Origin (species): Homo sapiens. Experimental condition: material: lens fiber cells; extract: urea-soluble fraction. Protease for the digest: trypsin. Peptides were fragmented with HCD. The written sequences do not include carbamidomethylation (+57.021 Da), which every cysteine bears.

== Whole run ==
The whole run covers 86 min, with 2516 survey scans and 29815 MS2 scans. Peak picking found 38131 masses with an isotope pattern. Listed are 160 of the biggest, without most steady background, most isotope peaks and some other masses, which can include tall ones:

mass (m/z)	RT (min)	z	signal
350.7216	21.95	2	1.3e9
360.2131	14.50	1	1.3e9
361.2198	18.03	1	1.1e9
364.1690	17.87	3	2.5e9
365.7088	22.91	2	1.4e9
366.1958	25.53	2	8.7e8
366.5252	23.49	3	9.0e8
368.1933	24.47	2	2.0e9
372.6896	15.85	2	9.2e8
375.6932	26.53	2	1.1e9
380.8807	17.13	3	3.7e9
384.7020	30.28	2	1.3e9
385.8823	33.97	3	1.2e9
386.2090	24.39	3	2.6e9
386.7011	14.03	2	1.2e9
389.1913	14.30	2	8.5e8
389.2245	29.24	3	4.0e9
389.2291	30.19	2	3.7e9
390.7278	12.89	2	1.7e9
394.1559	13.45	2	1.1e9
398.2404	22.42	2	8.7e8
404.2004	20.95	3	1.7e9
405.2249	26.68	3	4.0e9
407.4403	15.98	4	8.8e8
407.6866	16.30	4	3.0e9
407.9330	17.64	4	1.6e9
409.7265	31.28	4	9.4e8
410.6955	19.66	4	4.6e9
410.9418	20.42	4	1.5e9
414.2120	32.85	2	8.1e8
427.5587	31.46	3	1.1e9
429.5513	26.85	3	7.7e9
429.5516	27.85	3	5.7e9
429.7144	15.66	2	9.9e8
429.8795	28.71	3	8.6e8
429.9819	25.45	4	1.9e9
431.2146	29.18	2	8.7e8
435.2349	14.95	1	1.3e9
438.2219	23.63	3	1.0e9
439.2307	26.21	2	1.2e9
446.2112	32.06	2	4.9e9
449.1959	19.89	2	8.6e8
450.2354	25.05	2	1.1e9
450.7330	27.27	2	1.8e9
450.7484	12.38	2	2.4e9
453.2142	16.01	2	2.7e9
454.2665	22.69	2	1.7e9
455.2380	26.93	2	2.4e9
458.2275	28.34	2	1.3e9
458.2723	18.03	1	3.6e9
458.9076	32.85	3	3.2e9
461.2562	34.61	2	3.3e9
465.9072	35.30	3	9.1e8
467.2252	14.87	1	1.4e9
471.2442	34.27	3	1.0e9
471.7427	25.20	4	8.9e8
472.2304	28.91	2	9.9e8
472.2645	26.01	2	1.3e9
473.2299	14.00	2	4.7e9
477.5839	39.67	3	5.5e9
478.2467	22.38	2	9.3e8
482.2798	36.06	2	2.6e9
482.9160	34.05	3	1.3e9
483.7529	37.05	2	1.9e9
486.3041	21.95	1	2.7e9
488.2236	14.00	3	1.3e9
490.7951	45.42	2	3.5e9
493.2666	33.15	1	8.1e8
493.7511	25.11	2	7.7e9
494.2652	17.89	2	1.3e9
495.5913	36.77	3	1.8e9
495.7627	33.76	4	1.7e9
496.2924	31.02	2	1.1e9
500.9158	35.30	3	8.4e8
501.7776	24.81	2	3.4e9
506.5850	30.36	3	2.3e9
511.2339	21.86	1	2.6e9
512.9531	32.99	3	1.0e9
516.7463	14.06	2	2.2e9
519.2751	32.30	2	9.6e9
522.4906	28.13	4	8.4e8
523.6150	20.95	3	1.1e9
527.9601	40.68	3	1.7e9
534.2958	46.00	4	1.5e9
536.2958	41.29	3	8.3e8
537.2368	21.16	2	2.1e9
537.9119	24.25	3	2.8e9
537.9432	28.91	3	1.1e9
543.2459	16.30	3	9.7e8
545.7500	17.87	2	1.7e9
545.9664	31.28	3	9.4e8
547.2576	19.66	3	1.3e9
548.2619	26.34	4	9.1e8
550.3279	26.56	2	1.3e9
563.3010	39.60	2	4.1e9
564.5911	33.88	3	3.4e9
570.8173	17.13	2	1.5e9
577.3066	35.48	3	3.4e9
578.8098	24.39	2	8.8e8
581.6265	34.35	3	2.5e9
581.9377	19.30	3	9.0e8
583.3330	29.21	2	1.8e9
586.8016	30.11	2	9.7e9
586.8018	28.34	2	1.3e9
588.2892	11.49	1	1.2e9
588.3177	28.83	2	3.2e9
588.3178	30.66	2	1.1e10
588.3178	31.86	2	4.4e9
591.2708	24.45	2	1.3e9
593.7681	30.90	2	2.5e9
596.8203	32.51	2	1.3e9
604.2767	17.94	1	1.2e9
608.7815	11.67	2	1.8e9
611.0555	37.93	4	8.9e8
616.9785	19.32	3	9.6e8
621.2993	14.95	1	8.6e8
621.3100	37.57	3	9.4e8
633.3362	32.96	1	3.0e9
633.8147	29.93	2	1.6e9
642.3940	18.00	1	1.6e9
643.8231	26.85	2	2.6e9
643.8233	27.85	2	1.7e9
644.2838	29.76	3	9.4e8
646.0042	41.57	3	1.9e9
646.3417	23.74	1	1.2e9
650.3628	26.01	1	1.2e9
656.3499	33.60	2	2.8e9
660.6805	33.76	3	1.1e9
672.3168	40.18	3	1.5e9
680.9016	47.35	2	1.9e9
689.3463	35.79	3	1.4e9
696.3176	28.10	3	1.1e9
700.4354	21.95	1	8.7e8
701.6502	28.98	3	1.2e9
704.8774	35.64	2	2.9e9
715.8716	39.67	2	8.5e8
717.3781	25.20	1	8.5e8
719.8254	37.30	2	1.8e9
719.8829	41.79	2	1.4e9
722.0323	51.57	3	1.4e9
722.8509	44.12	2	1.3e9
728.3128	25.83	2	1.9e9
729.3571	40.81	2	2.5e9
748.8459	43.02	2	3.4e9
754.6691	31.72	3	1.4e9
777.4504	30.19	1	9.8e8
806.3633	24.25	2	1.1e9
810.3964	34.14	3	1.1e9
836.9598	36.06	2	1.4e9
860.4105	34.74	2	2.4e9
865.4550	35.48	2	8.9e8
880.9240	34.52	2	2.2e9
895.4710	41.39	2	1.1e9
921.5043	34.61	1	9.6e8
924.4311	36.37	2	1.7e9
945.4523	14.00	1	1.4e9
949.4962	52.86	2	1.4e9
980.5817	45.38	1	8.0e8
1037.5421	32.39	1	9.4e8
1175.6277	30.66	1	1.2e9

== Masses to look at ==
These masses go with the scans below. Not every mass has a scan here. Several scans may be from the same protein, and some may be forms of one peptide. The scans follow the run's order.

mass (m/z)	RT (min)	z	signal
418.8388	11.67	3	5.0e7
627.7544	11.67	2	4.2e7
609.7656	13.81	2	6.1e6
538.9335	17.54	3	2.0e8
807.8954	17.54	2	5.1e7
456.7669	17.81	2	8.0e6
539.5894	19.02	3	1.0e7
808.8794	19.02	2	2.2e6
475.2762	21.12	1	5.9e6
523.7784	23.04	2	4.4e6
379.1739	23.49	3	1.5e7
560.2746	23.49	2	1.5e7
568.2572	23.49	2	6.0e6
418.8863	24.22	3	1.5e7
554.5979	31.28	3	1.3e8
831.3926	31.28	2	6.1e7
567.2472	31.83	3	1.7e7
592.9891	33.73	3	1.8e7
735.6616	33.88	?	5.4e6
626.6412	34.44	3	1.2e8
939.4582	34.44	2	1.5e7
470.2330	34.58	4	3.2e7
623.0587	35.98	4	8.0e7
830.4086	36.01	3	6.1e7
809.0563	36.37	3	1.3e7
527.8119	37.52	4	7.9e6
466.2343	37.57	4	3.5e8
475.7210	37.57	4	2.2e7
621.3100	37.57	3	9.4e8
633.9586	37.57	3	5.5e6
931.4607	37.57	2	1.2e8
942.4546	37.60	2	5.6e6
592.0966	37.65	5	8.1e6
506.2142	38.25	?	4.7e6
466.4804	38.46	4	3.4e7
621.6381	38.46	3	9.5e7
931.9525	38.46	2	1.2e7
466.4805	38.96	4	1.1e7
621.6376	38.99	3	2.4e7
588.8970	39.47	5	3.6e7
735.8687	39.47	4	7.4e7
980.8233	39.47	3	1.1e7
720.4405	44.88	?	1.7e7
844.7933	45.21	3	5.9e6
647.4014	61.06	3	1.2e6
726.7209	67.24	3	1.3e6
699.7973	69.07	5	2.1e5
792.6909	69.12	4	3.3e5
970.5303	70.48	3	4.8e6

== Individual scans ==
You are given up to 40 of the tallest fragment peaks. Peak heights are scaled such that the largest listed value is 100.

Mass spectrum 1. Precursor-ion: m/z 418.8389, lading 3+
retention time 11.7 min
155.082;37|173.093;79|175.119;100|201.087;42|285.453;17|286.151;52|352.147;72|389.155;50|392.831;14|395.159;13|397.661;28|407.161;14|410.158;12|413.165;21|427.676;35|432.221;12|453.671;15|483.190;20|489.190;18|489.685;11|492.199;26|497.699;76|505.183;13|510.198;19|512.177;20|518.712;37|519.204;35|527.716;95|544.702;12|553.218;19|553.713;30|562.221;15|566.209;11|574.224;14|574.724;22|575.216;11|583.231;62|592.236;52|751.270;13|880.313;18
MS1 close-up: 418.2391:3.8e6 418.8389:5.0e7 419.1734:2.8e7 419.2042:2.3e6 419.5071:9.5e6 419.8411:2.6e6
Peak identities: y1 +R = 175.119; y3 +QE = 432.221; y7 2+ = 492.199; y8 2+ +A = 527.716; y8 3+ = 352.147; y9 2+ +E = 592.236; y9 3+ = 395.159; b2 +AE = 201.087; y2-H2O = 286.151; y7-H2O 2+ = 483.190; y8-H2O 2+ = 518.712; y8-NH3 2+ = 519.204; y9-H2O 2+ = 583.231; a2 = 173.093; parent-NH3 3+ = 413.165
Possible identities:
* AEAEQQQQER, carrying a calcium ion in place of two protons (+37.947 Da) at an undetermined site	high

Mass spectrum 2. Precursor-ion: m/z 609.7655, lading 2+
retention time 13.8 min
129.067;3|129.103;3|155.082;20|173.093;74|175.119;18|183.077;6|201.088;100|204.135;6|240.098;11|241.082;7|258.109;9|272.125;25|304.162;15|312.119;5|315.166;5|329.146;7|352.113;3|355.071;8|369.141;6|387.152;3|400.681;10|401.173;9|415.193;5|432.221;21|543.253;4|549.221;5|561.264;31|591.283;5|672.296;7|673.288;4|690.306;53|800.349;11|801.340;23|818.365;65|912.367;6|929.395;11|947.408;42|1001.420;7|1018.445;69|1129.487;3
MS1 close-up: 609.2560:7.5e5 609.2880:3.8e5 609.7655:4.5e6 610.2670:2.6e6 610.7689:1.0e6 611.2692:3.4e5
Peak identities: y1 +R = 175.119; y2 +E = 304.162; y3 +Q = 432.221; y4 +E = 561.264; y5 +E = 690.306; y6 +Q = 818.365; y7 +E = 947.408; y8 +A = 1018.445; b2 +AQ[Deamidated] = 201.088; b3 +A = 272.125; y3-NH3 = 415.193; y4-H2O = 543.253; y5-H2O = 672.296; y6-H2O = 800.349; y6-NH3 = 801.340; y6-H2O 2+ = 400.681; y7-H2O = 929.395; y8-NH3 = 1001.420; y9-H2O = 1129.487; b2-H2O = 183.077; a2 = 173.093; int. EQ-H2O = 240.098; int. EQ = 258.109; int. AEQ = 329.146; int. EQE-H2O = 369.141; int. EQE = 387.152
Possible identities:
* AQ[Deamidated]AEQEEQER	very high

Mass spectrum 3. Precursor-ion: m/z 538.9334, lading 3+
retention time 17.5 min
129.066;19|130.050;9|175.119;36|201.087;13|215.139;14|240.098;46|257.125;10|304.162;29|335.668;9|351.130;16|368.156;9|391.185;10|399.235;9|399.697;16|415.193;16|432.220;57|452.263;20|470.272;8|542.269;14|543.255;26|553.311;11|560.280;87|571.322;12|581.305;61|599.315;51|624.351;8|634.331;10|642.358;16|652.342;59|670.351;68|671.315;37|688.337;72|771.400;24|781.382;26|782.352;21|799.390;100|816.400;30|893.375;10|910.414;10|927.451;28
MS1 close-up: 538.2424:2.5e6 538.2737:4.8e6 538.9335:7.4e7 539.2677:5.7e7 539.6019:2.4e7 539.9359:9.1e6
Peak identities: y1 +R = 175.119; y2 +E = 304.162; y3 +Q = 432.220; y4 +Q = 560.280; y5 +Q = 688.337; y6 +Q = 816.400; b3 +EIR = 399.235; b4 +A = 470.272; b5 +E = 599.315; b6 +A = 670.351; b7 +E = 799.390; b8 +Q = 927.451; y3-NH3 = 415.193; y4-H2O = 542.269; y4-NH3 = 543.255; y5-NH3 = 671.315; y5-H2O 2+ = 335.668; y6-H2O 2+ = 399.697; b4-H2O = 452.263; b5-H2O = 581.305; b6-H2O = 652.342; b7-H2O = 781.382; a2 = 215.139; a5 = 571.322; a6 = 642.358; a7 = 771.400; int. AE = 201.087; int. QQ = 257.125
Possible identities:
* EIRAEAEQQQQER	very high

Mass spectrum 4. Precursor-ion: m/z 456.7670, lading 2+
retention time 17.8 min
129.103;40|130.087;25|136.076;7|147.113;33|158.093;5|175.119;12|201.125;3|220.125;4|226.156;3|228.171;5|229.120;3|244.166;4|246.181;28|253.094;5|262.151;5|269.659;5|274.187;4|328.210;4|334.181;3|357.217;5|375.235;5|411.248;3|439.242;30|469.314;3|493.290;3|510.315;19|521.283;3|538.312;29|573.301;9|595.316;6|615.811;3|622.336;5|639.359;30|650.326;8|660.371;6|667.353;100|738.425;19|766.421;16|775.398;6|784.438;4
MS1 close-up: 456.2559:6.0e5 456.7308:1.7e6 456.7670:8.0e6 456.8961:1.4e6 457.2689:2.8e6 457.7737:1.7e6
Peak identities: y1 +K = 147.113; y2 +V = 246.181; b4 = 439.242; b4 2+ = 220.125; b5 +V = 538.312; b5 2+ = 269.659; b6 +E = 667.353; b6 2+ = 334.181; b7 +V = 766.421; y1-H2O = 129.103; y1-NH3 = 130.087; y2-H2O = 228.171; y3-H2O = 357.217; b5-NH3 = 521.283; b6-NH3 = 650.326; a4 = 411.248; a5 = 510.315; a6 = 639.359; a7 = 738.425; int. VE-CO = 201.125; int. VE = 229.120
Possible identities:
* RGPQVEVK	very high

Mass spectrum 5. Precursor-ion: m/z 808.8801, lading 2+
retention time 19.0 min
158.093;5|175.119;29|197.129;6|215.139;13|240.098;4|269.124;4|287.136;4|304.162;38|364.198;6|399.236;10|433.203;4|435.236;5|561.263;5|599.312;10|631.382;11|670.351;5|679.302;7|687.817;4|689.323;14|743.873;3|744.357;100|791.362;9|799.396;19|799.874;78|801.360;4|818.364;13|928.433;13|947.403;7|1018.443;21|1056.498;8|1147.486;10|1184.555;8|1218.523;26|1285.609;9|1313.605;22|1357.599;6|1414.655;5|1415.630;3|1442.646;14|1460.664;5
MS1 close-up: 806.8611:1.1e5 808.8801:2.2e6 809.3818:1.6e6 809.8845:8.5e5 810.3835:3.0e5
Relative to scan 3, the neutral mass is about 1.97 Da heavier. The peaks in common include scan 3's b3, b5, b6, b7, y1 and y2. Moved by the same mass: scan 3's y6 to 818.364.
Peak identities: y1 +R = 175.119; y2 +E = 304.162; y3 +Q[Deamidated] = 433.203; y4 +Q = 561.263; y5 +Q = 689.323; y6 +Q[Deamidated] = 818.364; y7 +E = 947.403; y8 +A = 1018.443; y9 +E = 1147.486; y10 +A = 1218.523; y11 2+ +R = 687.817; y12 2+ +I = 744.357; b3 +EIR = 399.236; b5 +AE = 599.312; b6 +A = 670.351; b7 +E = 799.396; b8 +Q[Deamidated] = 928.433; b9 +Q = 1056.498; b10 +Q = 1184.555; b11 +Q[Deamidated] = 1313.605; b12 +E = 1442.646; y1-NH3 = 158.093; y2-NH3 = 287.136; y11-NH3 = 1357.599; y11-NH3 2+ = 679.302; a2 = 215.139; a11 = 1285.609; parent-H2O 2+ = 799.874
Possible identities:
* EIRAEAEQ[Deamidated]QQQ[Deamidated]ER	very high

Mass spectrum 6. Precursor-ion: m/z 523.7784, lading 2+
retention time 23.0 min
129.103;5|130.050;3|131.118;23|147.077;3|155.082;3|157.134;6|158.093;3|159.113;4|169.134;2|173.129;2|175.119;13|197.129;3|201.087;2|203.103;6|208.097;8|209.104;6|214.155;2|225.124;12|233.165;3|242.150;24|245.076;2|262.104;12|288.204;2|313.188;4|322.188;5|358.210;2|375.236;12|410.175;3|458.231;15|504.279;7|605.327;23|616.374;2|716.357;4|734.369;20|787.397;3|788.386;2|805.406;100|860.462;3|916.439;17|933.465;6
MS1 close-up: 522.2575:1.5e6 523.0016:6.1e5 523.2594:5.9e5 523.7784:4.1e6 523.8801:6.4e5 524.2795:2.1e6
Peak identities: y1 +R = 175.119; y2 +L = 288.204; y3 +S = 375.236; y4 +E = 504.279; y5 +T = 605.327; y6 +E = 734.369; y7 +A = 805.406; y8 +Q = 933.465; b2 +LQ = 242.150; b3 +A = 313.188; y1-NH3 = 158.093; y3-NH3 = 358.210; y6-H2O = 716.357; y7-H2O = 787.397; y7-NH3 = 788.386; y8-NH3 = 916.439; y8-H2O 2+ = 458.231; b2-NH3 = 225.124; a2 = 214.155; int. AE = 201.087
Possible identities:
* LQAETESLR	very high

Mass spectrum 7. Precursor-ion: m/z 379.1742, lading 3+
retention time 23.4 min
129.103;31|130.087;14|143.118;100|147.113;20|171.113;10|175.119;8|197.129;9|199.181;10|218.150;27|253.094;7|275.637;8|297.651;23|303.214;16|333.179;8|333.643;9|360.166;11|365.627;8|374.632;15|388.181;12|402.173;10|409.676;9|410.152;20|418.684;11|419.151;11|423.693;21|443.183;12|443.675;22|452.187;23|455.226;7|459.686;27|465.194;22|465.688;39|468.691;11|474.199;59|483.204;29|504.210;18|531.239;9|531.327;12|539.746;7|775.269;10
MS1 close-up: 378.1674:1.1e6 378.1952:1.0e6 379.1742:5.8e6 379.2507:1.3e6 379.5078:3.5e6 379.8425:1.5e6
Peak identities: y1 +K = 147.113; y2 +A = 218.150; y3 +D = 333.179; y8 2+ = 483.204; y9 2+ +L = 539.746; y9 3+ = 360.166; b2 +GL = 171.113; b7 2+ = 402.173; b8 2+ +D = 459.686; y1-H2O = 129.103; y1-NH3 = 130.087; y8-H2O 2+ = 474.199; y9-NH3 2+ = 531.239; a2 = 143.118; int. HD = 253.094
Possible identities:
* GLENTLHDAK + a calcium ion in place of two protons (+37.947 Da) (site open)	high

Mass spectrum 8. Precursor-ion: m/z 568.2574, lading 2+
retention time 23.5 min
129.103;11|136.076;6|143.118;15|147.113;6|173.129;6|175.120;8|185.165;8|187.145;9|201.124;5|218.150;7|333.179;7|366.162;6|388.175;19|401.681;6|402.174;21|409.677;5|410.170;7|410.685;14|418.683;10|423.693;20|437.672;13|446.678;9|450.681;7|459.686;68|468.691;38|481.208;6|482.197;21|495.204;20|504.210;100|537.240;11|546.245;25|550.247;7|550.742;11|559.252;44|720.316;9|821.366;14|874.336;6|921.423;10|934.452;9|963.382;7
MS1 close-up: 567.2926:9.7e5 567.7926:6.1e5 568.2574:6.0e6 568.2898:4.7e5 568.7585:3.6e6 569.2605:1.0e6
The same neutral mass and time as scan 7, whose b7 2+, b8 2+, y2 and y3 are here too. So it is probably the same peptide, though this scan can't settle it alone.
Peak identities: no ion series assigned
Possible identities: none found

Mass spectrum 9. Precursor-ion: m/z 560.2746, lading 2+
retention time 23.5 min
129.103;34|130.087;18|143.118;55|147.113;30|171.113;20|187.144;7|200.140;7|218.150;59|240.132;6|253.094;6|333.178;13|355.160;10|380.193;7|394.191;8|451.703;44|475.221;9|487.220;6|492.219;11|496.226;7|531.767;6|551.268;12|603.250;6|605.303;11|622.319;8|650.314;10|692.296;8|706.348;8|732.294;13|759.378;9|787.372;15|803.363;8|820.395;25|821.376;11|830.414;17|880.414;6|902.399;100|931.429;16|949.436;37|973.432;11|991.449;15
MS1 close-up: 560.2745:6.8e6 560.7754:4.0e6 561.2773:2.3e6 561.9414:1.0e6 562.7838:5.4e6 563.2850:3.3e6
Peak identities: no ion series assigned
Possible identities: none found

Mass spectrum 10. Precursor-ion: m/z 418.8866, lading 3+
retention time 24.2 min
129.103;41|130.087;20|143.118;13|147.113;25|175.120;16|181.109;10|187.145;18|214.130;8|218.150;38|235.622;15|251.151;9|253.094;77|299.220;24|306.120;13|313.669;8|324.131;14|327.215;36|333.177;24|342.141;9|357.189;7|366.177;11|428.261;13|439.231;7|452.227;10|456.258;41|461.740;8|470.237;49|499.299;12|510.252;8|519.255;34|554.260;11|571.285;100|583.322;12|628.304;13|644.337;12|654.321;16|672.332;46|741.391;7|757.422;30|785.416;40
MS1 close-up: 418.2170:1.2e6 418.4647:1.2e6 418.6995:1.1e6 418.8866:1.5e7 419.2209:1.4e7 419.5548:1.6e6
Compared with scan 7, this peptide measures about 119.14 Da heavier. Shared peaks include that scan's y1, y2 and y3. Shifted by that mass, divided by the ion's charge: scan 7's b7 2+ to 461.740 (b8 2+ here), b8 2+ to 519.255 (b9 2+ here).
Peak identities: y1 +K = 147.113; y2 +A = 218.150; y3 +D = 333.177; y4 +H = 470.237; y4 2+ = 235.622; y5 +L = 583.322; b2 +RG = 214.130; b3 +L = 327.215; b4 +E = 456.258; b5 +N[Deamidated] = 571.285; b6 +T = 672.332; b7 +L = 785.416; b8 2+ +H = 461.740; b9 2+ +D = 519.255; y1-H2O = 129.103; y1-NH3 = 130.087; y4-H2O = 452.227; b4-NH3 = 439.231; b5-NH3 = 554.260; b6-H2O = 654.321; b9-H2O 2+ = 510.252; a3 = 299.220; a4 = 428.261; a6 = 644.337; a7 = 757.422; int. LH = 251.151; int. HD = 253.094; int. HDA = 324.131; int. LHD = 366.177
Possible identities:
* RGLEN[Deamidated]TLHDAK	very high

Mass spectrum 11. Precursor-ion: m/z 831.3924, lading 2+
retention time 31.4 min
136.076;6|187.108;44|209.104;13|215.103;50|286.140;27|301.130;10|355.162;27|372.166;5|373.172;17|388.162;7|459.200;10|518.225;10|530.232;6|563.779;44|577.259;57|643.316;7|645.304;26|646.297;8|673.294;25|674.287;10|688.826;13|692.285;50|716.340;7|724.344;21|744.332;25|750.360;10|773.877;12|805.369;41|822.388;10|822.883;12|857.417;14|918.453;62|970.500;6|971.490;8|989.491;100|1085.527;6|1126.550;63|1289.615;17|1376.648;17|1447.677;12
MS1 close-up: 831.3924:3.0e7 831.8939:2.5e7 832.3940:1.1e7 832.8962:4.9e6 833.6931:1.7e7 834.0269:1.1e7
Peak identities: y5 = 577.259; y6 +D = 692.285; y7 +L = 805.369; y8 +L = 918.453; y9 +A = 989.491; y10 +H = 1126.550; y10 2+ = 563.779; y11 +Y = 1289.615; y11 2+ = 645.304; y12 +S = 1376.648; y12 2+ = 688.826; y13 +A = 1447.677; y13 2+ = 724.344; y14 2+ +V = 773.877; b2 +DV = 215.103; b3 +A = 286.140; b4 +S = 373.172; b6 +YH = 673.294; b7 +A = 744.332; b8 +L = 857.417; b9 +L = 970.500; b10 +D = 1085.527; b13 2+ +REE = 750.360; b4-H2O = 355.162; b5-H2O = 518.225; a2 = 187.108; a7 = 716.340; parent-H2O 2+ = 822.388; parent-NH3 2+ = 822.883; int. HA = 209.104; int. YH = 301.130; int. YHA = 372.166; int. SYH = 388.162; int. ASYH = 459.200; imm Y = 136.076
Possible identities:
* DVASYHALLDREESG	very high

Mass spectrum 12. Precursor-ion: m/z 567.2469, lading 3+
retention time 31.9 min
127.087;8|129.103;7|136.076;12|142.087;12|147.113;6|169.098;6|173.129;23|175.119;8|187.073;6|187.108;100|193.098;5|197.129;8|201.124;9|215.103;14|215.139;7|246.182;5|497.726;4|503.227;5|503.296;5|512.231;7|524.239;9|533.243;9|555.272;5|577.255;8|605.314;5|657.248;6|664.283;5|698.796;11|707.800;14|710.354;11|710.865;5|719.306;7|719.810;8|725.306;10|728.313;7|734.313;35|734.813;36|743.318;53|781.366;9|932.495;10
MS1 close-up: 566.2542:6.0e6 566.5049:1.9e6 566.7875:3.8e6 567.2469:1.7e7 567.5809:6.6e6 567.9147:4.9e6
Peak identities: y5 = 577.255; y11 2+ = 664.283; y12 2+ +S = 707.800; y13 2+ +A = 743.318; b2 +DV = 215.103; y12-H2O 2+ = 698.796; y13-H2O 2+ = 734.313; y13-NH3 2+ = 734.813; a2 = 187.108; imm Y = 136.076
Possible identities:
* DVASYHALLDREESG plus a calcium ion in place of two protons (+37.947 Da), site not determined	low

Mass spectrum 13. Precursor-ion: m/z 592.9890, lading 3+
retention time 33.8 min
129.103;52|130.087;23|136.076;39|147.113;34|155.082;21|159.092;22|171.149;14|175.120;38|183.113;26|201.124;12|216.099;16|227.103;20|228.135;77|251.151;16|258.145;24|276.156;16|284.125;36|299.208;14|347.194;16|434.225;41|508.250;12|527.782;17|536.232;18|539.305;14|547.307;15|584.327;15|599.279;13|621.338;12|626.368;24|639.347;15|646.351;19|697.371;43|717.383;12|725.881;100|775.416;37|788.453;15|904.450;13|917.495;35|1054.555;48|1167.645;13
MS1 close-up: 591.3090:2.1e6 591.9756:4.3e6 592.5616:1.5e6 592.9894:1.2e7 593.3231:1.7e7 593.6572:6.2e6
Peak identities: y1 +K = 147.113; y2 +E = 276.156; y3 +A = 347.194; y4 +S = 434.225; y5 +L = 547.307; y7 +QL = 788.453; y8 +E = 917.495; y9 +H = 1054.555; y9 2+ = 527.782; y10 +L = 1167.645; y10 2+ = 584.327; y12 2+ +PE = 697.371; y13 2+ +G = 725.881; y14 2+ +V = 775.416; b3 +AGV = 228.135; y1-H2O = 129.103; y1-NH3 = 130.087; y2-H2O = 258.145; int. GP = 155.082; int. LS-H2O = 183.113; int. LS = 201.124; int. PE = 227.103; int. LH = 251.151; int. GPE = 284.125; int. LHEQ = 508.250
Possible identities:
* AGVVGPELHEQLLSAEK	very high

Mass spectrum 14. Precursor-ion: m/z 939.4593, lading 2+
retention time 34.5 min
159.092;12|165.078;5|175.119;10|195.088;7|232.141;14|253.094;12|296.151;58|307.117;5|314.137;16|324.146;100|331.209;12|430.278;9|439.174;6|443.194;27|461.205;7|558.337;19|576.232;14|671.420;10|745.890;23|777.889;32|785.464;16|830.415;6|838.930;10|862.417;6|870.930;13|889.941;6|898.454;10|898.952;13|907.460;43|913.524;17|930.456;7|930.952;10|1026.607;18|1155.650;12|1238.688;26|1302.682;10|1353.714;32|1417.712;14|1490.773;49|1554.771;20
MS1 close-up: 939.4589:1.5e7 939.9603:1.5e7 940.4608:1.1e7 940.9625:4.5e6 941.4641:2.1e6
Peak identities: y1 +R = 175.119; y2 +G = 232.141; y3 +V = 331.209; y4 +V = 430.278; y6 +GA = 558.337; y7 +L = 671.420; y8 +N = 785.464; y9 +Q = 913.524; y10 +L = 1026.607; y11 +E = 1155.650; y12 +M[Oxidation] = 1302.682; y13 +D = 1417.712; y14 +H = 1554.771; y14 2+ = 777.889; y15 2+ +W = 870.930; b2 +HW = 324.146; b3 +H = 461.205; b4 +D = 576.232; y12-CH4SO = 1238.688; y13-CH4SO = 1353.714; y14-CH4SO = 1490.773; y14-CH4SO 2+ = 745.890; y15-CH4SO 2+ = 838.930; y15-NH3 2+ = 862.417; b3-H2O = 443.194; a2 = 296.151; parent-CH4SO 2+ = 907.460; parent-H2O 2+ = 930.456; parent-NH3 2+ = 930.952; int. HD = 253.094; int. WHD = 439.174; imm W = 159.092
Possible identities:
* HWHDM[Oxidation]ELQNLGAVVGR	very high

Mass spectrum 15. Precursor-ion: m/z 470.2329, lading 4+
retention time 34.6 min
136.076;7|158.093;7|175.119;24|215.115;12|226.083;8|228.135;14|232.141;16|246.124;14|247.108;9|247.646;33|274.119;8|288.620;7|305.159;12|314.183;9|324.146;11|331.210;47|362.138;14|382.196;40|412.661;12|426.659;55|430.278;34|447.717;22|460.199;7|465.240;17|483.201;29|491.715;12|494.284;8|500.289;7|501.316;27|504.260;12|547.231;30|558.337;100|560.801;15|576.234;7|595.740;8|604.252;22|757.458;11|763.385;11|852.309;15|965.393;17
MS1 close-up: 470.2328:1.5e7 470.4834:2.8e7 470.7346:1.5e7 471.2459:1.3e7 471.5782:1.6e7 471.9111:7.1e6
The same neutral mass as scan 14, in a different charge state and at about the same time. Recurring here: that scan's b2, b4, y1, y2, y3, y4 and y6.
Peak identities: y1 +R = 175.119; y2 +G = 232.141; y3 +V = 331.210; y4 +V = 430.278; y5 +A = 501.316; y6 +G = 558.337; b2 +HW = 324.146; b4 +HD = 576.234; b4 2+ = 288.620; b5 2+ +M[Oxidation] = 362.138; b6 +E = 852.309; b6 2+ = 426.659; b7 +L = 965.393; b7 2+ = 483.201; b8 2+ +Q = 547.231; b9 2+ +N = 604.252; y1-NH3 = 158.093; y2-NH3 = 215.115; y3-NH3 = 314.183; b9-NH3 2+ = 595.740; int. NL = 228.135
Possible identities:
* HWHDM[Oxidation]ELQNLGAVVGR	very high

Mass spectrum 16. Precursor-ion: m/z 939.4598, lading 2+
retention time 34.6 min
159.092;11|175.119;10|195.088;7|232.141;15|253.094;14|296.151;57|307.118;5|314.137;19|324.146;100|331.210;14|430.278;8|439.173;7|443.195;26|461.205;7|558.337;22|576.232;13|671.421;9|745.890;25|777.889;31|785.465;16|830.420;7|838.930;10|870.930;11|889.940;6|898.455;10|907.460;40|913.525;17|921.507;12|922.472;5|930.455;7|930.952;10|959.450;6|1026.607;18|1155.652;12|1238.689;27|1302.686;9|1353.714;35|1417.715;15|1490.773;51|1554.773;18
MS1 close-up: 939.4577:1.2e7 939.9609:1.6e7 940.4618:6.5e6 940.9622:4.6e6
The same precursor as scan 14 and at about the same time. Shared peaks include that scan's y9, y10, y11, y12, y13, y14, y14 2+ and y15 2+.
Peak identities: y1 +R = 175.119; y2 +G = 232.141; y3 +V = 331.210; y4 +V = 430.278; y6 +GA = 558.337; y7 +L = 671.421; y8 +N = 785.465; y9 +Q = 913.525; y10 +L = 1026.607; y11 +E = 1155.652; y12 +M[Oxidation] = 1302.686; y13 +D = 1417.715; y14 +H = 1554.773; y14 2+ = 777.889; y15 2+ +W = 870.930; b2 +HW = 324.146; b3 +H = 461.205; b4 +D = 576.232; y12-CH4SO = 1238.689; y13-CH4SO = 1353.714; y14-CH4SO = 1490.773; y14-CH4SO 2+ = 745.890; y15-CH4SO 2+ = 838.930; b3-H2O = 443.195; a2 = 296.151; parent-CH4SO 2+ = 907.460; parent-H2O 2+ = 930.455; parent-NH3 2+ = 930.952; int. HD = 253.094; int. WHD = 439.173; imm W = 159.092
Possible identities:
* HWHDM[Oxidation]ELQNLGAVVGR	very high

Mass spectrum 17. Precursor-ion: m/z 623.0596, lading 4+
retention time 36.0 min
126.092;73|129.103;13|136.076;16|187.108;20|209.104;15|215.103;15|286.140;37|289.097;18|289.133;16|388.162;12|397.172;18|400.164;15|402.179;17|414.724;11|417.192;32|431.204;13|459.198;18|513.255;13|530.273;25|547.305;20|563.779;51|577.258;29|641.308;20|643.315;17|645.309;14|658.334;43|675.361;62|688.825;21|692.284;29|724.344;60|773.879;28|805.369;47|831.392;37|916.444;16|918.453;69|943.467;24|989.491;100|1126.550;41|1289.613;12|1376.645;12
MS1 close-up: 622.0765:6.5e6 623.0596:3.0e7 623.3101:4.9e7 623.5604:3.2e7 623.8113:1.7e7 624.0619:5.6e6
Compared with scan 11, the neutral mass is about 827.44 Da heavier. Recurring here: that scan's y10, y10 2+, y11, y11 2+, y12, y12 2+, y13 2+ and y14 2+.
Peak identities: y5 = 577.258; y6 +D = 692.284; y7 +L = 805.369; y8 +L = 918.453; y9 +A = 989.491; y10 +H = 1126.550; y10 2+ = 563.779; y11 +Y = 1289.613; y11 2+ = 645.309; y12 +S = 1376.645; y12 2+ = 688.825; y13 2+ +A = 724.344; y14 2+ +V = 773.879; y15 2+ +D = 831.392; y16 2+ +K[Acetyl] = 916.444; b2 +KC = 289.133; b3 +Q = 417.192; b4 +L = 530.273; b5 +Q = 658.334; b6 2+ +K[Acetyl] = 414.724; b7 +D = 943.467; b3-NH3 = 400.164; b5-NH3 = 641.308; int. DV-CO = 187.108; int. HA = 209.104; int. DV = 215.103; int. K[Acetyl]D = 286.140; int. CQ = 289.097; int. SYH = 388.162; int. CQL = 402.179; int. ASYH = 459.198; imm K(ac)-NH3 = 126.092; imm Y = 136.076
Possible identities:
* KCQLQK[Acetyl]DVASYHALLDREESG	very high

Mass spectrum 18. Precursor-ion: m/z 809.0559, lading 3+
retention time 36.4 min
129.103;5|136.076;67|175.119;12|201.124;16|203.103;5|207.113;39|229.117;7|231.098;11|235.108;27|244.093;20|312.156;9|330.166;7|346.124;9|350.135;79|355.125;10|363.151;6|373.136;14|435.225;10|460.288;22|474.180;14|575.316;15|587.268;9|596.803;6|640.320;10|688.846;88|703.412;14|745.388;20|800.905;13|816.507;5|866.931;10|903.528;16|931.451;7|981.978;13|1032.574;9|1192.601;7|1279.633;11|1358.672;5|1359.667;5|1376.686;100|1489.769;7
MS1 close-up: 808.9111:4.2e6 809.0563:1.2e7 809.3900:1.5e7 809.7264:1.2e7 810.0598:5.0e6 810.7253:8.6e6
Peak identities: y1 +R = 175.119; y4 +TIA = 460.288; y5 +D = 575.316; y6 +K = 703.412; y8 +SL = 903.528; y9 +E = 1032.574; y10 +C = 1192.601; y10 2+ = 596.803; y11 +S = 1279.633; y11 2+ = 640.320; y12 +P = 1376.686; y12 2+ = 688.846; y13 +L = 1489.769; y13 2+ = 745.388; y15 2+ +DQ = 866.931; y16 2+ +E = 931.451; y17 2+ +T = 981.978; b2 +YA = 235.108; b3 +D = 350.135; y12-H2O = 1358.672; y12-NH3 = 1359.667; y14-NH3 2+ = 800.905; a2 = 207.113; int. SL = 201.124; int. TE-CO = 203.103; int. DL = 229.117; int. TE = 231.098; int. DQ = 244.093; int. DLT-H2O = 312.156; int. DLT = 330.166; int. TED = 346.124; int. EDQ-H2O = 355.125; int. EDQ = 373.136; imm Y = 136.076
Possible identities:
* YADLTEDQLPSCESLKDTIAR	very high

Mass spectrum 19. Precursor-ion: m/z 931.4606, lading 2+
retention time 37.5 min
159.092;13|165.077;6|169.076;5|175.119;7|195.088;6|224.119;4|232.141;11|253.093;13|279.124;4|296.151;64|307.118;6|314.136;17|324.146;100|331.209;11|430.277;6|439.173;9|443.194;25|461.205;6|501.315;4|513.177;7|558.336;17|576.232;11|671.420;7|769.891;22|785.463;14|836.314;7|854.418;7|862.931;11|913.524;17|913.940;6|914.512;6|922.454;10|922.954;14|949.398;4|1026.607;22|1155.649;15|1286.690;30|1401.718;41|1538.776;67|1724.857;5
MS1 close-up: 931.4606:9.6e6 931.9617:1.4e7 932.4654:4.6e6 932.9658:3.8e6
Compared with scan 15, this peptide measures about 16.00 Da lighter. Shared peaks include that scan's b2, b4, y1, y2, y3, y4, y5 and y6. Shifted by that mass: scan 15's b6 to 836.314, b7 to 949.398.
Peak identities: y1 +R = 175.119; y2 +G = 232.141; y3 +V = 331.209; y4 +V = 430.277; y5 +A = 501.315; y6 +G = 558.336; y7 +L = 671.420; y8 +N = 785.463; y9 +Q = 913.524; y10 +L = 1026.607; y11 +E = 1155.649; y12 +M = 1286.690; y13 +D = 1401.718; y14 +H = 1538.776; y14 2+ = 769.891; y15 +W = 1724.857; y15 2+ = 862.931; b2 +HW = 324.146; b3 +H = 461.205; b4 +D = 576.232; b6 +ME = 836.314; b7 +L = 949.398; y15-NH3 2+ = 854.418; b3-H2O = 443.194; a2 = 296.151; parent-H2O 2+ = 922.454; parent-NH3 2+ = 922.954; int. HD = 253.093; int. WHD = 439.173; int. HDME = 513.177; imm W = 159.092
Possible identities:
* HWHDMELQNLGAVVGR	very high

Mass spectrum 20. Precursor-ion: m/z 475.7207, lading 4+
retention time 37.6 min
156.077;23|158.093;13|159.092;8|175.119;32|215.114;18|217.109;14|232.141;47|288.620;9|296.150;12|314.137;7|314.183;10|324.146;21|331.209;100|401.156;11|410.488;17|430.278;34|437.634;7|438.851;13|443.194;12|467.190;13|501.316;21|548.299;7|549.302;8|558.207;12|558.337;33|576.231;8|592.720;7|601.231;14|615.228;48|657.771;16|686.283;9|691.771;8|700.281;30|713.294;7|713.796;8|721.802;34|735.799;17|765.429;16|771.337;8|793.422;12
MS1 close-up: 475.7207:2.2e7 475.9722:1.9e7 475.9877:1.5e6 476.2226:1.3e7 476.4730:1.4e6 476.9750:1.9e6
Relative to scan 19, the neutral mass is about 37.95 Da heavier. Recurring here: scan 19's b2, b4, y1, y2, y3, y4, y5 and y6.
Peak identities: y1 +R = 175.119; y2 +G = 232.141; y3 +V = 331.209; y4 +V = 430.278; y5 +A = 501.316; y6 +G = 558.337; b2 +HW = 324.146; b4 +HD = 576.231; b4 2+ = 288.620; b6 2+ +ME[Cation:Ca] = 437.634; b8 2+ +LQ = 558.207; b9 2+ +N = 615.228; b9 3+ = 410.488; b11 2+ +LG = 700.281; b11 3+ = 467.190; b12 2+ +A = 735.799; y1-NH3 = 158.093; y2-NH3 = 215.114; y3-NH3 = 314.183; b3-H2O = 443.194; b11-NH3 2+ = 691.771; a2 = 296.150; imm W = 159.092
Possible identities:
* HWHDMELQNLGAVVGR plus a calcium ion in place of two protons (+37.947 Da), site not determined	high

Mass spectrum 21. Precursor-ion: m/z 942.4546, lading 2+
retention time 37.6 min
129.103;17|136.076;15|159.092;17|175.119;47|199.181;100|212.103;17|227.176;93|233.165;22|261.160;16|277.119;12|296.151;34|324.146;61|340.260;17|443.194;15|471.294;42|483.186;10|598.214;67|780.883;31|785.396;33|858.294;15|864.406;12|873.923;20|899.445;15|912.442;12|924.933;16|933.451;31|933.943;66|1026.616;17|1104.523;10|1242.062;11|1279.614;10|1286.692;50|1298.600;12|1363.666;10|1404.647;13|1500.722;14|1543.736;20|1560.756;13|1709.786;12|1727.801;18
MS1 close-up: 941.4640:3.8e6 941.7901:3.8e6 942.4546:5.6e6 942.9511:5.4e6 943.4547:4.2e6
Peak identities: y1 +R = 175.119; y10 = 1026.616; y12 +ME = 1286.692; y14 +HD[Cation:Na] = 1560.756; y14 2+ = 780.883; y15 2+ +W = 873.923; b2 +HW = 324.146; b4 +HD[Cation:Na] = 598.214; b6 +ME = 858.294; b15 = 1709.786; y14-NH3 = 1543.736; b3-H2O = 443.194; a2 = 296.151; parent-H2O 2+ = 933.451; parent-NH3 2+ = 933.943; imm W = 159.092
Possible identities:
* HWHDMELQNLGAVVGR and a sodium ion in place of a proton (+21.982 Da), position not fixed by the fragments	low

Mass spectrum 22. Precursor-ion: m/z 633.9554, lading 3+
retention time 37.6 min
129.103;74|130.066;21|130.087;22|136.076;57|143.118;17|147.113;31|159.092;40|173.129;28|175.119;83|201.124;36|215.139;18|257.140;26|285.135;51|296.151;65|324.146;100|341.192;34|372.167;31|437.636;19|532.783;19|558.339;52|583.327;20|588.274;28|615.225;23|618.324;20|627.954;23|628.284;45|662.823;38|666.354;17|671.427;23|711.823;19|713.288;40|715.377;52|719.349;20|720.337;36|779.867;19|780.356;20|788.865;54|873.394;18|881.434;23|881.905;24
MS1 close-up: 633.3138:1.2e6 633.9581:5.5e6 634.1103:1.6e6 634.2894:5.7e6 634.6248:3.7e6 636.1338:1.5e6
The same neutral mass as scan 20, at another charge and at about the same time. Recurring here: that scan's b2, b6 2+, b9 2+, y1 and y6.
Peak identities: y1 +R = 175.119; y6 = 558.339; y7 +L = 671.427; y12 2+ = 662.823; y13 2+ +D = 720.337; y14 2+ +H = 788.865; y15 2+ +W = 881.905; y15 3+ = 588.274; b2 +HW = 324.146; b6 2+ = 437.636; b9 2+ +LQN = 615.225; y13-NH3 2+ = 711.823; y14-H2O 2+ = 779.867; y14-NH3 2+ = 780.356; y15-NH3 2+ = 873.394; a2 = 296.151; parent-H2O 3+ = 627.954; parent-NH3 3+ = 628.284; imm W = 159.092
Possible identities:
* HWHDMELQNLGAVVGR plus a calcium ion in place of two protons (+37.947 Da), site not determined	high

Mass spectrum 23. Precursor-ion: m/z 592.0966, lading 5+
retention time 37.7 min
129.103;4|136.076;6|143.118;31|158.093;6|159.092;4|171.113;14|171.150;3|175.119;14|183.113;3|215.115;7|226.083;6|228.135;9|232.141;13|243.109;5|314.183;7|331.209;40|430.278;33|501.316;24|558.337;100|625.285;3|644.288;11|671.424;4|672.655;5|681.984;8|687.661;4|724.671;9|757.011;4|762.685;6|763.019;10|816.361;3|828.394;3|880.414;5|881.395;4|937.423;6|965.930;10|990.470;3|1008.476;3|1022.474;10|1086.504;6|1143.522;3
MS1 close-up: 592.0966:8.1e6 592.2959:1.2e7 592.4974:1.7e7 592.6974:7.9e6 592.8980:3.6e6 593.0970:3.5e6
Relative to scan 16, the neutral mass is about 1078.54 Da heavier. Shared peaks include that scan's y1, y2, y3, y4, y6 and y7.
Peak identities: y1 +R = 175.119; y2 +G = 232.141; y3 +V = 331.209; y4 +V = 430.278; y5 +A = 501.316; y6 +G = 558.337; y7 +L = 671.424; b2 +GL = 171.113; b8 = 880.414; b16 2+ = 965.930; b16 3+ = 644.288; b17 2+ +L = 1022.474; b17 3+ = 681.984; b18 2+ +Q = 1086.504; b18 3+ = 724.671; b19 2+ +N = 1143.522; b19 3+ = 762.685; y1-NH3 = 158.093; y2-NH3 = 215.115; y3-NH3 = 314.183; a2 = 143.118; int. NL = 228.135; int. QN = 243.109; imm W = 159.092; b19 3+ M+1 = 763.019
Possible identities:
* GLENTLHDAKHWHDM[Oxidation]ELQNLGAVVGR	high

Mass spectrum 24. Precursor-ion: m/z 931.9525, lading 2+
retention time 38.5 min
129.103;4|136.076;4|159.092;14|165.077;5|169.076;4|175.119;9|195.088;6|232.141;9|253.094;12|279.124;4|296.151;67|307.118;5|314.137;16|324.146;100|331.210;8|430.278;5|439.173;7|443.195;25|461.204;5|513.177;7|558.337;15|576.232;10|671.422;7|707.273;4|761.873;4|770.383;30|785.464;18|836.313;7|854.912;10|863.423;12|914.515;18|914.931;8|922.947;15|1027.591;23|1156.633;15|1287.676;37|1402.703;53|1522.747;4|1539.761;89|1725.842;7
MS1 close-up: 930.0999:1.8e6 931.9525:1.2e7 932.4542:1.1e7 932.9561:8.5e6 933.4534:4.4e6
Against scan 19, the neutral mass is about 0.98 Da heavier. The peaks in common include scan 19's b6, y1, y2, y3, y4, y6, y7 and y8. Moved by the same mass: that scan's y9 to 914.515, y10 to 1027.591, y11 to 1156.633, y12 to 1287.676, y13 to 1402.703.
Peak identities: y1 +R = 175.119; y2 +G = 232.141; y3 +V = 331.210; y4 +V = 430.278; y6 +GA = 558.337; y7 +L = 671.422; y8 +N = 785.464; y9 +Q[Deamidated] = 914.515; y10 +L = 1027.591; y11 +E = 1156.633; y12 +M = 1287.676; y13 +D = 1402.703; y14 +H = 1539.761; y14 2+ = 770.383; y15 +W = 1725.842; y15 2+ = 863.423; b2 +HW = 324.146; b3 +H = 461.204; b4 +D = 576.232; b5 +M = 707.273; b6 +E = 836.313; y14-NH3 = 1522.747; y14-NH3 2+ = 761.873; y15-NH3 2+ = 854.912; b3-H2O = 443.195; a2 = 296.151; parent-H2O 2+ = 922.947; int. HD = 253.094; int. WHD = 439.173; int. HDME = 513.177; imm W = 159.092
Possible identities:
* HWHDMELQ[Deamidated]NLGAVVGR	very high

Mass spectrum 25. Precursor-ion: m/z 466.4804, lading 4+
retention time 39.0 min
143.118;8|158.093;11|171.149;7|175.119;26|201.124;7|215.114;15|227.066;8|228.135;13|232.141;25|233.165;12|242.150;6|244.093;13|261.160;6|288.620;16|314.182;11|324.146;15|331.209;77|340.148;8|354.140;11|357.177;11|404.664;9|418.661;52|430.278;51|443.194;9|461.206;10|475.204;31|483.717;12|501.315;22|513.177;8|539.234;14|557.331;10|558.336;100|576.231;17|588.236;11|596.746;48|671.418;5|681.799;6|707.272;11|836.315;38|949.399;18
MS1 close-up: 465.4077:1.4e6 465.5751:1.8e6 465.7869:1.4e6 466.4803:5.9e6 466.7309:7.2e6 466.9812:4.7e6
The same neutral mass as scan 24, at another charge. A modification may sit on another residue here, which would move the fragments between the two sites. Recurring here: that scan's b5, b6, y1, y2, y3, y4, y6 and y7.
Peak identities: y1 +R = 175.119; y2 +G = 232.141; y3 +V = 331.209; y4 +V = 430.278; y5 +A = 501.315; y6 +G = 558.336; y7 +L = 671.418; b2 +HW = 324.146; b3 +H = 461.206; b4 +D = 576.231; b4 2+ = 288.620; b5 +M = 707.272; b5 2+ = 354.140; b6 +E = 836.315; b6 2+ = 418.661; b7 +L = 949.399; b7 2+ = 475.204; b8 2+ +Q = 539.234; b9 2+ +N[Deamidated] = 596.746; b11 2+ +LG = 681.799; y1-NH3 = 158.093; y2-NH3 = 215.114; y3-NH3 = 314.182; b3-H2O = 443.194; b9-NH3 2+ = 588.236; int. GAV = 228.135; int. LQ = 242.150; int. QN[Deamidated] = 244.093; int. LQN[Deamidated] = 357.177; int. HDME = 513.177
Possible identities:
* HWHDMELQN[Deamidated]LGAVVGR	high

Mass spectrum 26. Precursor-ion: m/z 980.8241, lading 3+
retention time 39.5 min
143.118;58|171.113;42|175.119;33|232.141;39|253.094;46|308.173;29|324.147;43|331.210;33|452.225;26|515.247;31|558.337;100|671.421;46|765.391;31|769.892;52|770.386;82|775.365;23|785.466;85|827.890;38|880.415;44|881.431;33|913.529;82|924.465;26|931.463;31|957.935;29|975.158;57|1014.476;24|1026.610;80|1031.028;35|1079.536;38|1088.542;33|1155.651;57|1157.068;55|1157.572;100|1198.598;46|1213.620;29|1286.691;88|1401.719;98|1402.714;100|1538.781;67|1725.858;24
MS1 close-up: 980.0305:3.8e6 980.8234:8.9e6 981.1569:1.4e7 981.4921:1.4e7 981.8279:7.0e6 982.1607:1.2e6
Compared with scan 23, the neutral mass is about 16.00 Da lighter. The peaks in common include that scan's b2, b8, y1, y2, y3, y6 and y7. Shifted by that mass, divided by the ion's charge: scan 23's b16 2+ to 957.935, b17 2+ to 1014.476.
Peak identities: y1 +R = 175.119; y2 +G = 232.141; y3 +V = 331.210; y6 +GAV = 558.337; y7 +L = 671.421; y8 +N = 785.466; y9 +Q = 913.529; y10 +L = 1026.610; y11 +E = 1155.651; y12 +M = 1286.691; y13 +D = 1401.719; y14 +H = 1538.781; y14 2+ = 769.892; y16 2+ +HW = 931.463; y18 2+ +AK = 1031.028; y19 2+ +D = 1088.542; y20 2+ +H = 1157.068; y21 2+ +L = 1213.620; b2 +GL = 171.113; b5 +ENT = 515.247; b7 +LH = 765.391; b8 +D = 880.415; b14 2+ = 827.890; b16 2+ +ME = 957.935; b17 2+ +L = 1014.476; b11-H2O = 1198.598; a2 = 143.118; parent-NH3 3+ = 975.158; int. HD = 253.094; int. HW = 324.147; int. HDAK = 452.225; y20 2+ M+1 = 1157.572; y13 M+1 = 1402.714
Possible identities:
* GLENTLHDAKHWHDMELQNLGAVVGR	very high

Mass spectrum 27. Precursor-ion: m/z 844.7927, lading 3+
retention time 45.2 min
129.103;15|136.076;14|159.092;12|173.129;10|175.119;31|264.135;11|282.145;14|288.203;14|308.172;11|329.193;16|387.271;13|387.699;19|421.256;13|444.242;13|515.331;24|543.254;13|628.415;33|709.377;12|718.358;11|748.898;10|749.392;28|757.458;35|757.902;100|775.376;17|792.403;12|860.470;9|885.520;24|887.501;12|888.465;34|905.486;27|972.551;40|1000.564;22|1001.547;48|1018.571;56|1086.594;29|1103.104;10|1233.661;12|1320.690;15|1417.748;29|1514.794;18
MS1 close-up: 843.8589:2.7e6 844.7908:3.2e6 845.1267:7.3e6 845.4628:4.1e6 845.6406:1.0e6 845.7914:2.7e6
Peak identities: y1 +R = 175.119; y2 +L = 288.203; y3 +V = 387.271; y4 +Q = 515.331; y5 +I = 628.415; y6 +E = 757.458; y7 +Q = 885.520; y8 +S = 972.551; y9 +N = 1086.594; y10 +F = 1233.661; y11 +S = 1320.690; y12 +P = 1417.748; y12 2+ = 709.377; y13 +P = 1514.794; y13 2+ = 757.902; b7 = 792.403; b8 +L = 905.486; b9 +L = 1018.571; b16 2+ = 888.465; y13-H2O 2+ = 748.898; y13-NH3 2+ = 749.392; b6-NH3 = 718.358; b7-NH3 = 775.376; b7-H2O 2+ = 387.699; b8-H2O 2+ = 444.242; b9-H2O = 1000.564; b9-NH3 = 1001.547; int. PPS-H2O = 264.135; int. PPS = 282.145; int. IHG = 308.172; int. IHGL = 421.256; int. PPSFN = 543.254
Possible identities:
* QQLN[Deamidated]IHGLLPPSFNSQEIQVLR	low
* QQ[Deamidated]LNIHGLLPPSFNSQEIQVLR	low

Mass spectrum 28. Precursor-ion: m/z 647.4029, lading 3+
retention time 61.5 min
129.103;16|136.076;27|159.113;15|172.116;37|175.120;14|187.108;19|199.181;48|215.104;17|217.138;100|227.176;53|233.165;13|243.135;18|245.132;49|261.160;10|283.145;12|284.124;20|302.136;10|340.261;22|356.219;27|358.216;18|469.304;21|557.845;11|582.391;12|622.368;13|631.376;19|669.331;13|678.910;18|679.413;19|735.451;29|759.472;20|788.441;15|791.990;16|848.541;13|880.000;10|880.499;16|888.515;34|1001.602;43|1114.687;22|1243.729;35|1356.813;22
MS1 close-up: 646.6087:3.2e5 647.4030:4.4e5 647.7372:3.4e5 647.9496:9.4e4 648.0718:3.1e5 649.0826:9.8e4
Peak identities: y1 +R = 175.120; y5 = 631.376; y6 +K = 759.472; y7 +E = 888.515; y8 +I = 1001.602; y9 +I = 1114.687; y9 2+ = 557.845; y10 +E = 1243.729; y10 2+ = 622.368; y11 +I = 1356.813; y11 2+ = 678.910; y12 2+ +I = 735.451; y13 2+ +I = 791.990; y14 2+ +I = 848.541; b2 +MI = 245.132; b3 +I = 358.216; a2 = 217.138; int. II-CO = 199.181; int. II = 227.176; int. IE = 243.135; int. III = 340.261; int. IIE = 356.219; int. IIIE = 469.304; y11 2+ M+1 = 679.413
Possible identities:
* MIIIIIEIIEKTEIIR	very high

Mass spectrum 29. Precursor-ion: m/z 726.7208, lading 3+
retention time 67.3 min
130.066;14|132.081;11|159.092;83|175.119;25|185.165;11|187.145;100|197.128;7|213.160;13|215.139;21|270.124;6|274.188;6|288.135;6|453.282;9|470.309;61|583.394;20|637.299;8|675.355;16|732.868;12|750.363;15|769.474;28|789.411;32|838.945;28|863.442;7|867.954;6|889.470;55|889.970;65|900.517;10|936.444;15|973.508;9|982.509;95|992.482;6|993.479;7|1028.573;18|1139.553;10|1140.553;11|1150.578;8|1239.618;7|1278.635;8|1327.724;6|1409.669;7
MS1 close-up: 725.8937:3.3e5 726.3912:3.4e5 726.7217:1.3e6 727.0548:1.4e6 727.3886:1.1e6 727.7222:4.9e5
Peak identities: y1 +R = 175.119; y2 +V = 274.188; y4 +PV = 470.309; y5 +L = 583.394; y6 +W = 769.474; y7 +M = 900.517; y8 +Q = 1028.573; y11 +AID = 1327.724; y12 2+ +D[Cation:Na] = 732.868; y13 2+ +L = 789.411; y14 2+ +V = 838.945; y15 2+ +T = 889.470; y16 2+ +W = 982.509; b2 +TL = 215.139; b10 = 1150.578; b11 +Q = 1278.635; b12 +M = 1409.669; y4-NH3 = 453.282; y16-H2O 2+ = 973.508; b2-H2O = 197.128; a2 = 187.145; int. VL-CO = 185.165; int. VL = 213.160; int. WT-H2O = 270.124; int. WT = 288.135; imm W = 159.092; y15 2+ M+1 = 889.970
Possible identities:
* TLWTVLDAIDQMWLPVVR with a sodium ion in place of a proton (+21.982 Da) (unlocalised)	high

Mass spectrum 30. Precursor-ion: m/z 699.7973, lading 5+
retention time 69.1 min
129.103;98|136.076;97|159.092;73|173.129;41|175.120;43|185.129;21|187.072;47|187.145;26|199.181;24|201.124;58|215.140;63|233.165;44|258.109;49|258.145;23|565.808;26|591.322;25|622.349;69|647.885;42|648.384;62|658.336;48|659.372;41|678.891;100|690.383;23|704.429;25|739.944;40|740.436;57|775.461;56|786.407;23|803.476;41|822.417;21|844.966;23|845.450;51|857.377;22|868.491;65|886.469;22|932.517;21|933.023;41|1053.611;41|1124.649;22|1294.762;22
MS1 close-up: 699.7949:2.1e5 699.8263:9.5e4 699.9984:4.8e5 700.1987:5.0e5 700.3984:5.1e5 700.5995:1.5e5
Peak identities: y5 = 591.322; y6 +V = 690.383; y7 +I = 803.476; y9 +HL = 1053.611; y10 +A = 1124.649; y12 +GI = 1294.762; y12 2+ = 647.885; y13 2+ +L = 704.429; y14 2+ +A = 739.944; y15 2+ +A = 775.461; y17 2+ +GE = 868.491; y19 2+ +GA = 932.517; b2 +IT = 215.140; b10 2+ = 565.808; b11 2+ +I = 622.349; b12 2+ +L = 678.891; b15 2+ +FQG = 844.966; y1-H2O = 129.103; y2-H2O = 258.145; a2 = 187.145; int. LS-CO = 173.129; int. AL = 185.129; int. GE = 187.072; int. LS = 201.124; int. AGE = 258.109; y12 2+ M+1 = 648.384; y19 2+ M+1 = 933.023
Possible identities:
* ITKN[Deamidated]KLSDQTILFQGAGEAALGIAHLIVMALEK	moderate
* ITKNKLSDQ[Deamidated]TILFQGAGEAALGIAHLIVMALEK	very low

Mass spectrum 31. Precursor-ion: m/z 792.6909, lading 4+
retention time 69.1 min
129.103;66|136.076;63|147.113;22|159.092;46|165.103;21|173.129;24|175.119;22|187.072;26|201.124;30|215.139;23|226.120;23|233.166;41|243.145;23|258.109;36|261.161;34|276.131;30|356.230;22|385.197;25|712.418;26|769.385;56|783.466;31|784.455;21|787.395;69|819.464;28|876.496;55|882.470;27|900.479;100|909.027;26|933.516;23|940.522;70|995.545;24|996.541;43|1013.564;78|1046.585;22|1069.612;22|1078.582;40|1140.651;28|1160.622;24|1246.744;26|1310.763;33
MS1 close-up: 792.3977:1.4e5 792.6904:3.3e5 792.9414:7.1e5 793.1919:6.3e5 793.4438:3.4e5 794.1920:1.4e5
Peak identities: y1 +K = 147.113; y7 = 819.464; y9 +HL = 1069.612; y10 +A = 1140.651; y12 +GI = 1310.763; y13 2+ +L = 712.418; y15 2+ +AA = 783.466; y17 2+ +GE = 876.496; y19 2+ +GA = 940.522; b2 +NK = 243.145; b3 +L = 356.230; b7 = 787.395; b8 +I = 900.479; b9 +L = 1013.564; b10 +F = 1160.622; y1-H2O = 129.103; b2-NH3 = 226.120; b7-H2O = 769.385; b7-H2O 2+ = 385.197; b8-H2O = 882.470; b9-H2O = 995.545; b9-NH3 = 996.541; int. LS-CO = 173.129; int. GE = 187.072; int. LS = 201.124; int. TI = 215.139; int. LF-CO = 233.166; int. AGE = 258.109; int. LF = 261.161
Possible identities:
* NKLSDQTILFQGAGEAALGIAHLIVM[Oxidation]ALEK	high

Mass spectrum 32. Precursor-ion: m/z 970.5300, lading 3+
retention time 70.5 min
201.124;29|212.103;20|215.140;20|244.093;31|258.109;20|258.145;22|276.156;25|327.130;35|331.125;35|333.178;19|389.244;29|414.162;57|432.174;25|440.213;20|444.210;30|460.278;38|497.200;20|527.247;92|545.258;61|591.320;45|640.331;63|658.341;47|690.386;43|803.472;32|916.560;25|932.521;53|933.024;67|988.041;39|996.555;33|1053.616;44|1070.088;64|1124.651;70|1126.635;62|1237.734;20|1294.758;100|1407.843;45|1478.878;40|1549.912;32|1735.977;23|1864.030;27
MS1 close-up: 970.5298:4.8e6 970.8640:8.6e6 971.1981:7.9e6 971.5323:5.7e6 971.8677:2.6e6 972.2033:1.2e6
Peak identities: y2 +EK = 276.156; y3 +L = 389.244; y4 +A = 460.278; y5 +M = 591.320; y6 +V = 690.386; y7 +I = 803.472; y8 +L = 916.560; y9 +H = 1053.616; y10 +A = 1124.651; y11 +I = 1237.734; y12 +G = 1294.758; y13 +L = 1407.843; y14 +A = 1478.878; y15 +A = 1549.912; y17 +GE = 1735.977; y19 +GA = 1864.030; y19 2+ = 932.521; y20 2+ +Q = 996.555; y21 2+ +F = 1070.088; y22 2+ +L = 1126.635; b2 +LS = 201.124; b4 +DQ = 444.210; b5 +T = 545.258; b6 +I = 658.341; y2-H2O = 258.145; y20-NH3 2+ = 988.041; b5-H2O = 527.247; b6-H2O = 640.331; int. TI = 215.140; int. DQ = 244.093; int. AGE = 258.109; int. SDQ = 331.125; int. SDQT = 432.174; y19 2+ M+1 = 933.024
Possible identities:
* LSDQTILFQGAGEAALGIAHLIVMALEK	very high

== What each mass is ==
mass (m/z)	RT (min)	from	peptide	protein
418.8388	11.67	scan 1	AEAEQQQQER, carrying a calcium ion in place of two protons (+37.947 Da) at an undetermined site	BFSP2
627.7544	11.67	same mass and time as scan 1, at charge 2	AEAEQQQQER, carrying a calcium ion in place of two protons (+37.947 Da) at an undetermined site	BFSP2
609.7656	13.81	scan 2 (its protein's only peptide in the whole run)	AQ[Deamidated]AEQEEQER	MAP7D1 (rests on one peptide)
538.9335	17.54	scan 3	EIRAEAEQQQQER	BFSP2
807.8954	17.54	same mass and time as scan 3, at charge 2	EIRAEAEQQQQER	BFSP2
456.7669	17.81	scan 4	RGPQVEVK	PPL
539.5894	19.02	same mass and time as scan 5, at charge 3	EIRAEAEQ[Deamidated]QQQ[Deamidated]ER	BFSP2
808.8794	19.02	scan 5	EIRAEAEQ[Deamidated]QQQ[Deamidated]ER	BFSP2
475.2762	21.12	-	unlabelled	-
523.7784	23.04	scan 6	LQAETESLR	BFSP2
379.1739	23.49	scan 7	GLENTLHDAK plus a calcium ion in place of two protons (+37.947 Da), site not determined	BFSP2
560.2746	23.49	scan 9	unlabelled	-
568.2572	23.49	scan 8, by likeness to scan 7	GLENTLHDAK + a calcium ion in place of two protons (+37.947 Da) (site open)	BFSP2
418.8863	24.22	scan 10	RGLEN[Deamidated]TLHDAK	BFSP2
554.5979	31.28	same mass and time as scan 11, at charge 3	DVASYHALLDREESG	BFSP2
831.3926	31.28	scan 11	DVASYHALLDREESG	BFSP2
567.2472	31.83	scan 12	DVASYHALLDREESG + a calcium ion in place of two protons (+37.947 Da) (site open) (only a guess)	BFSP2, if the peptide is right
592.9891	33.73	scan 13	AGVVGPELHEQLLSAEK	PLEC
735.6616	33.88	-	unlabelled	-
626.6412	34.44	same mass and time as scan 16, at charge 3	HWHDM[Oxidation]ELQNLGAVVGR	BFSP2
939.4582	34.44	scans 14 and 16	HWHDM[Oxidation]ELQNLGAVVGR	BFSP2
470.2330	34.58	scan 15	HWHDM[Oxidation]ELQNLGAVVGR	BFSP2
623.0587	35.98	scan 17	KCQLQK[Acetyl]DVASYHALLDREESG	BFSP2
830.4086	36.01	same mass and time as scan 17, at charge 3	KCQLQK[Acetyl]DVASYHALLDREESG	BFSP2
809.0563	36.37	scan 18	YADLTEDQLPSCESLKDTIAR	PGAM1
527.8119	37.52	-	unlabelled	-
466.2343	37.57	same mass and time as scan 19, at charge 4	HWHDMELQNLGAVVGR	BFSP2
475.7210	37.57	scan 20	HWHDMELQNLGAVVGR with a calcium ion in place of two protons (+37.947 Da); the site is not settled	BFSP2
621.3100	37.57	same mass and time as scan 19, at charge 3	HWHDMELQNLGAVVGR	BFSP2
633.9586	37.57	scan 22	HWHDMELQNLGAVVGR, carrying a calcium ion in place of two protons (+37.947 Da) at an undetermined site	BFSP2
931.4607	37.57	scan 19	HWHDMELQNLGAVVGR	BFSP2
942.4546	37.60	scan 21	HWHDMELQNLGAVVGR with a sodium ion in place of a proton (+21.982 Da) (unlocalised) (only a guess)	BFSP2, if the peptide is right
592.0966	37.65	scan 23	GLENTLHDAKHWHDM[Oxidation]ELQNLGAVVGR	BFSP2
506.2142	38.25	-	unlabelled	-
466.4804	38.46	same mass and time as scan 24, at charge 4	HWHDMELQ[Deamidated]NLGAVVGR	BFSP2
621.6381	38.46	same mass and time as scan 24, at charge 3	HWHDMELQ[Deamidated]NLGAVVGR	BFSP2
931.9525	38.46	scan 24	HWHDMELQ[Deamidated]NLGAVVGR	BFSP2
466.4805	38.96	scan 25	HWHDMELQN[Deamidated]LGAVVGR	BFSP2
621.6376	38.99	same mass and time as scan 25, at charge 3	HWHDMELQN[Deamidated]LGAVVGR	BFSP2
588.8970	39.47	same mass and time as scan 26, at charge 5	GLENTLHDAKHWHDMELQNLGAVVGR	BFSP2
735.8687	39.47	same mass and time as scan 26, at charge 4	GLENTLHDAKHWHDMELQNLGAVVGR	BFSP2
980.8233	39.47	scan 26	GLENTLHDAKHWHDMELQNLGAVVGR	BFSP2
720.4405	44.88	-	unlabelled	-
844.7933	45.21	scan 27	QQLN[Deamidated]IHGLLPPSFNSQEIQVLR (site uncertain)	ME1
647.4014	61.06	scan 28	MIIIIIEIIEKTEIIR	PLEC
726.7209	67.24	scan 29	TLWTVLDAIDQMWLPVVR + a sodium ion in place of a proton (+21.982 Da) (site open)	PGAM1 (or a close relative)
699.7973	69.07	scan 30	ITKN[Deamidated]KLSDQTILFQGAGEAALGIAHLIVMALEK (uncertain)	ME1
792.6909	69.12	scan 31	NKLSDQTILFQGAGEAALGIAHLIVM[Oxidation]ALEK	ME1
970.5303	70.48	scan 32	LSDQTILFQGAGEAALGIAHLIVMALEK	ME1

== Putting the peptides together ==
- Scans 1, 3, 5, 6, 7, 10, 11, 14, 15, 16, 17, 19, 20, 22, 23, 24, 25 and 26: 9 peptides of Phakinin (BFSP2, Q13515). These scans cover residues 331-339, 343-369, 376-388 and 395-415 of its 415 residues. Scans 12 and 21 may belong here too.
- Scans 13 and 28: 2 peptides of Plectin (PLEC, Q15149). These scans cover residues 3552-3568 and 3755-3770 of its 4684 residues.
- Scans 18 and 29: 2 peptides of Phosphoglycerate mutase 1 (PGAM1, P18669). These scans cover residues 66-83 and 142-162 of its 254 residues. 1 of the peptides could also come from a close relative.
- Scans 27, 30, 31 and 32: 4 peptides of NADP-dependent malic enzyme (ME1, P48163). These scans cover residues 36-57 and 287-319 of its 572 residues.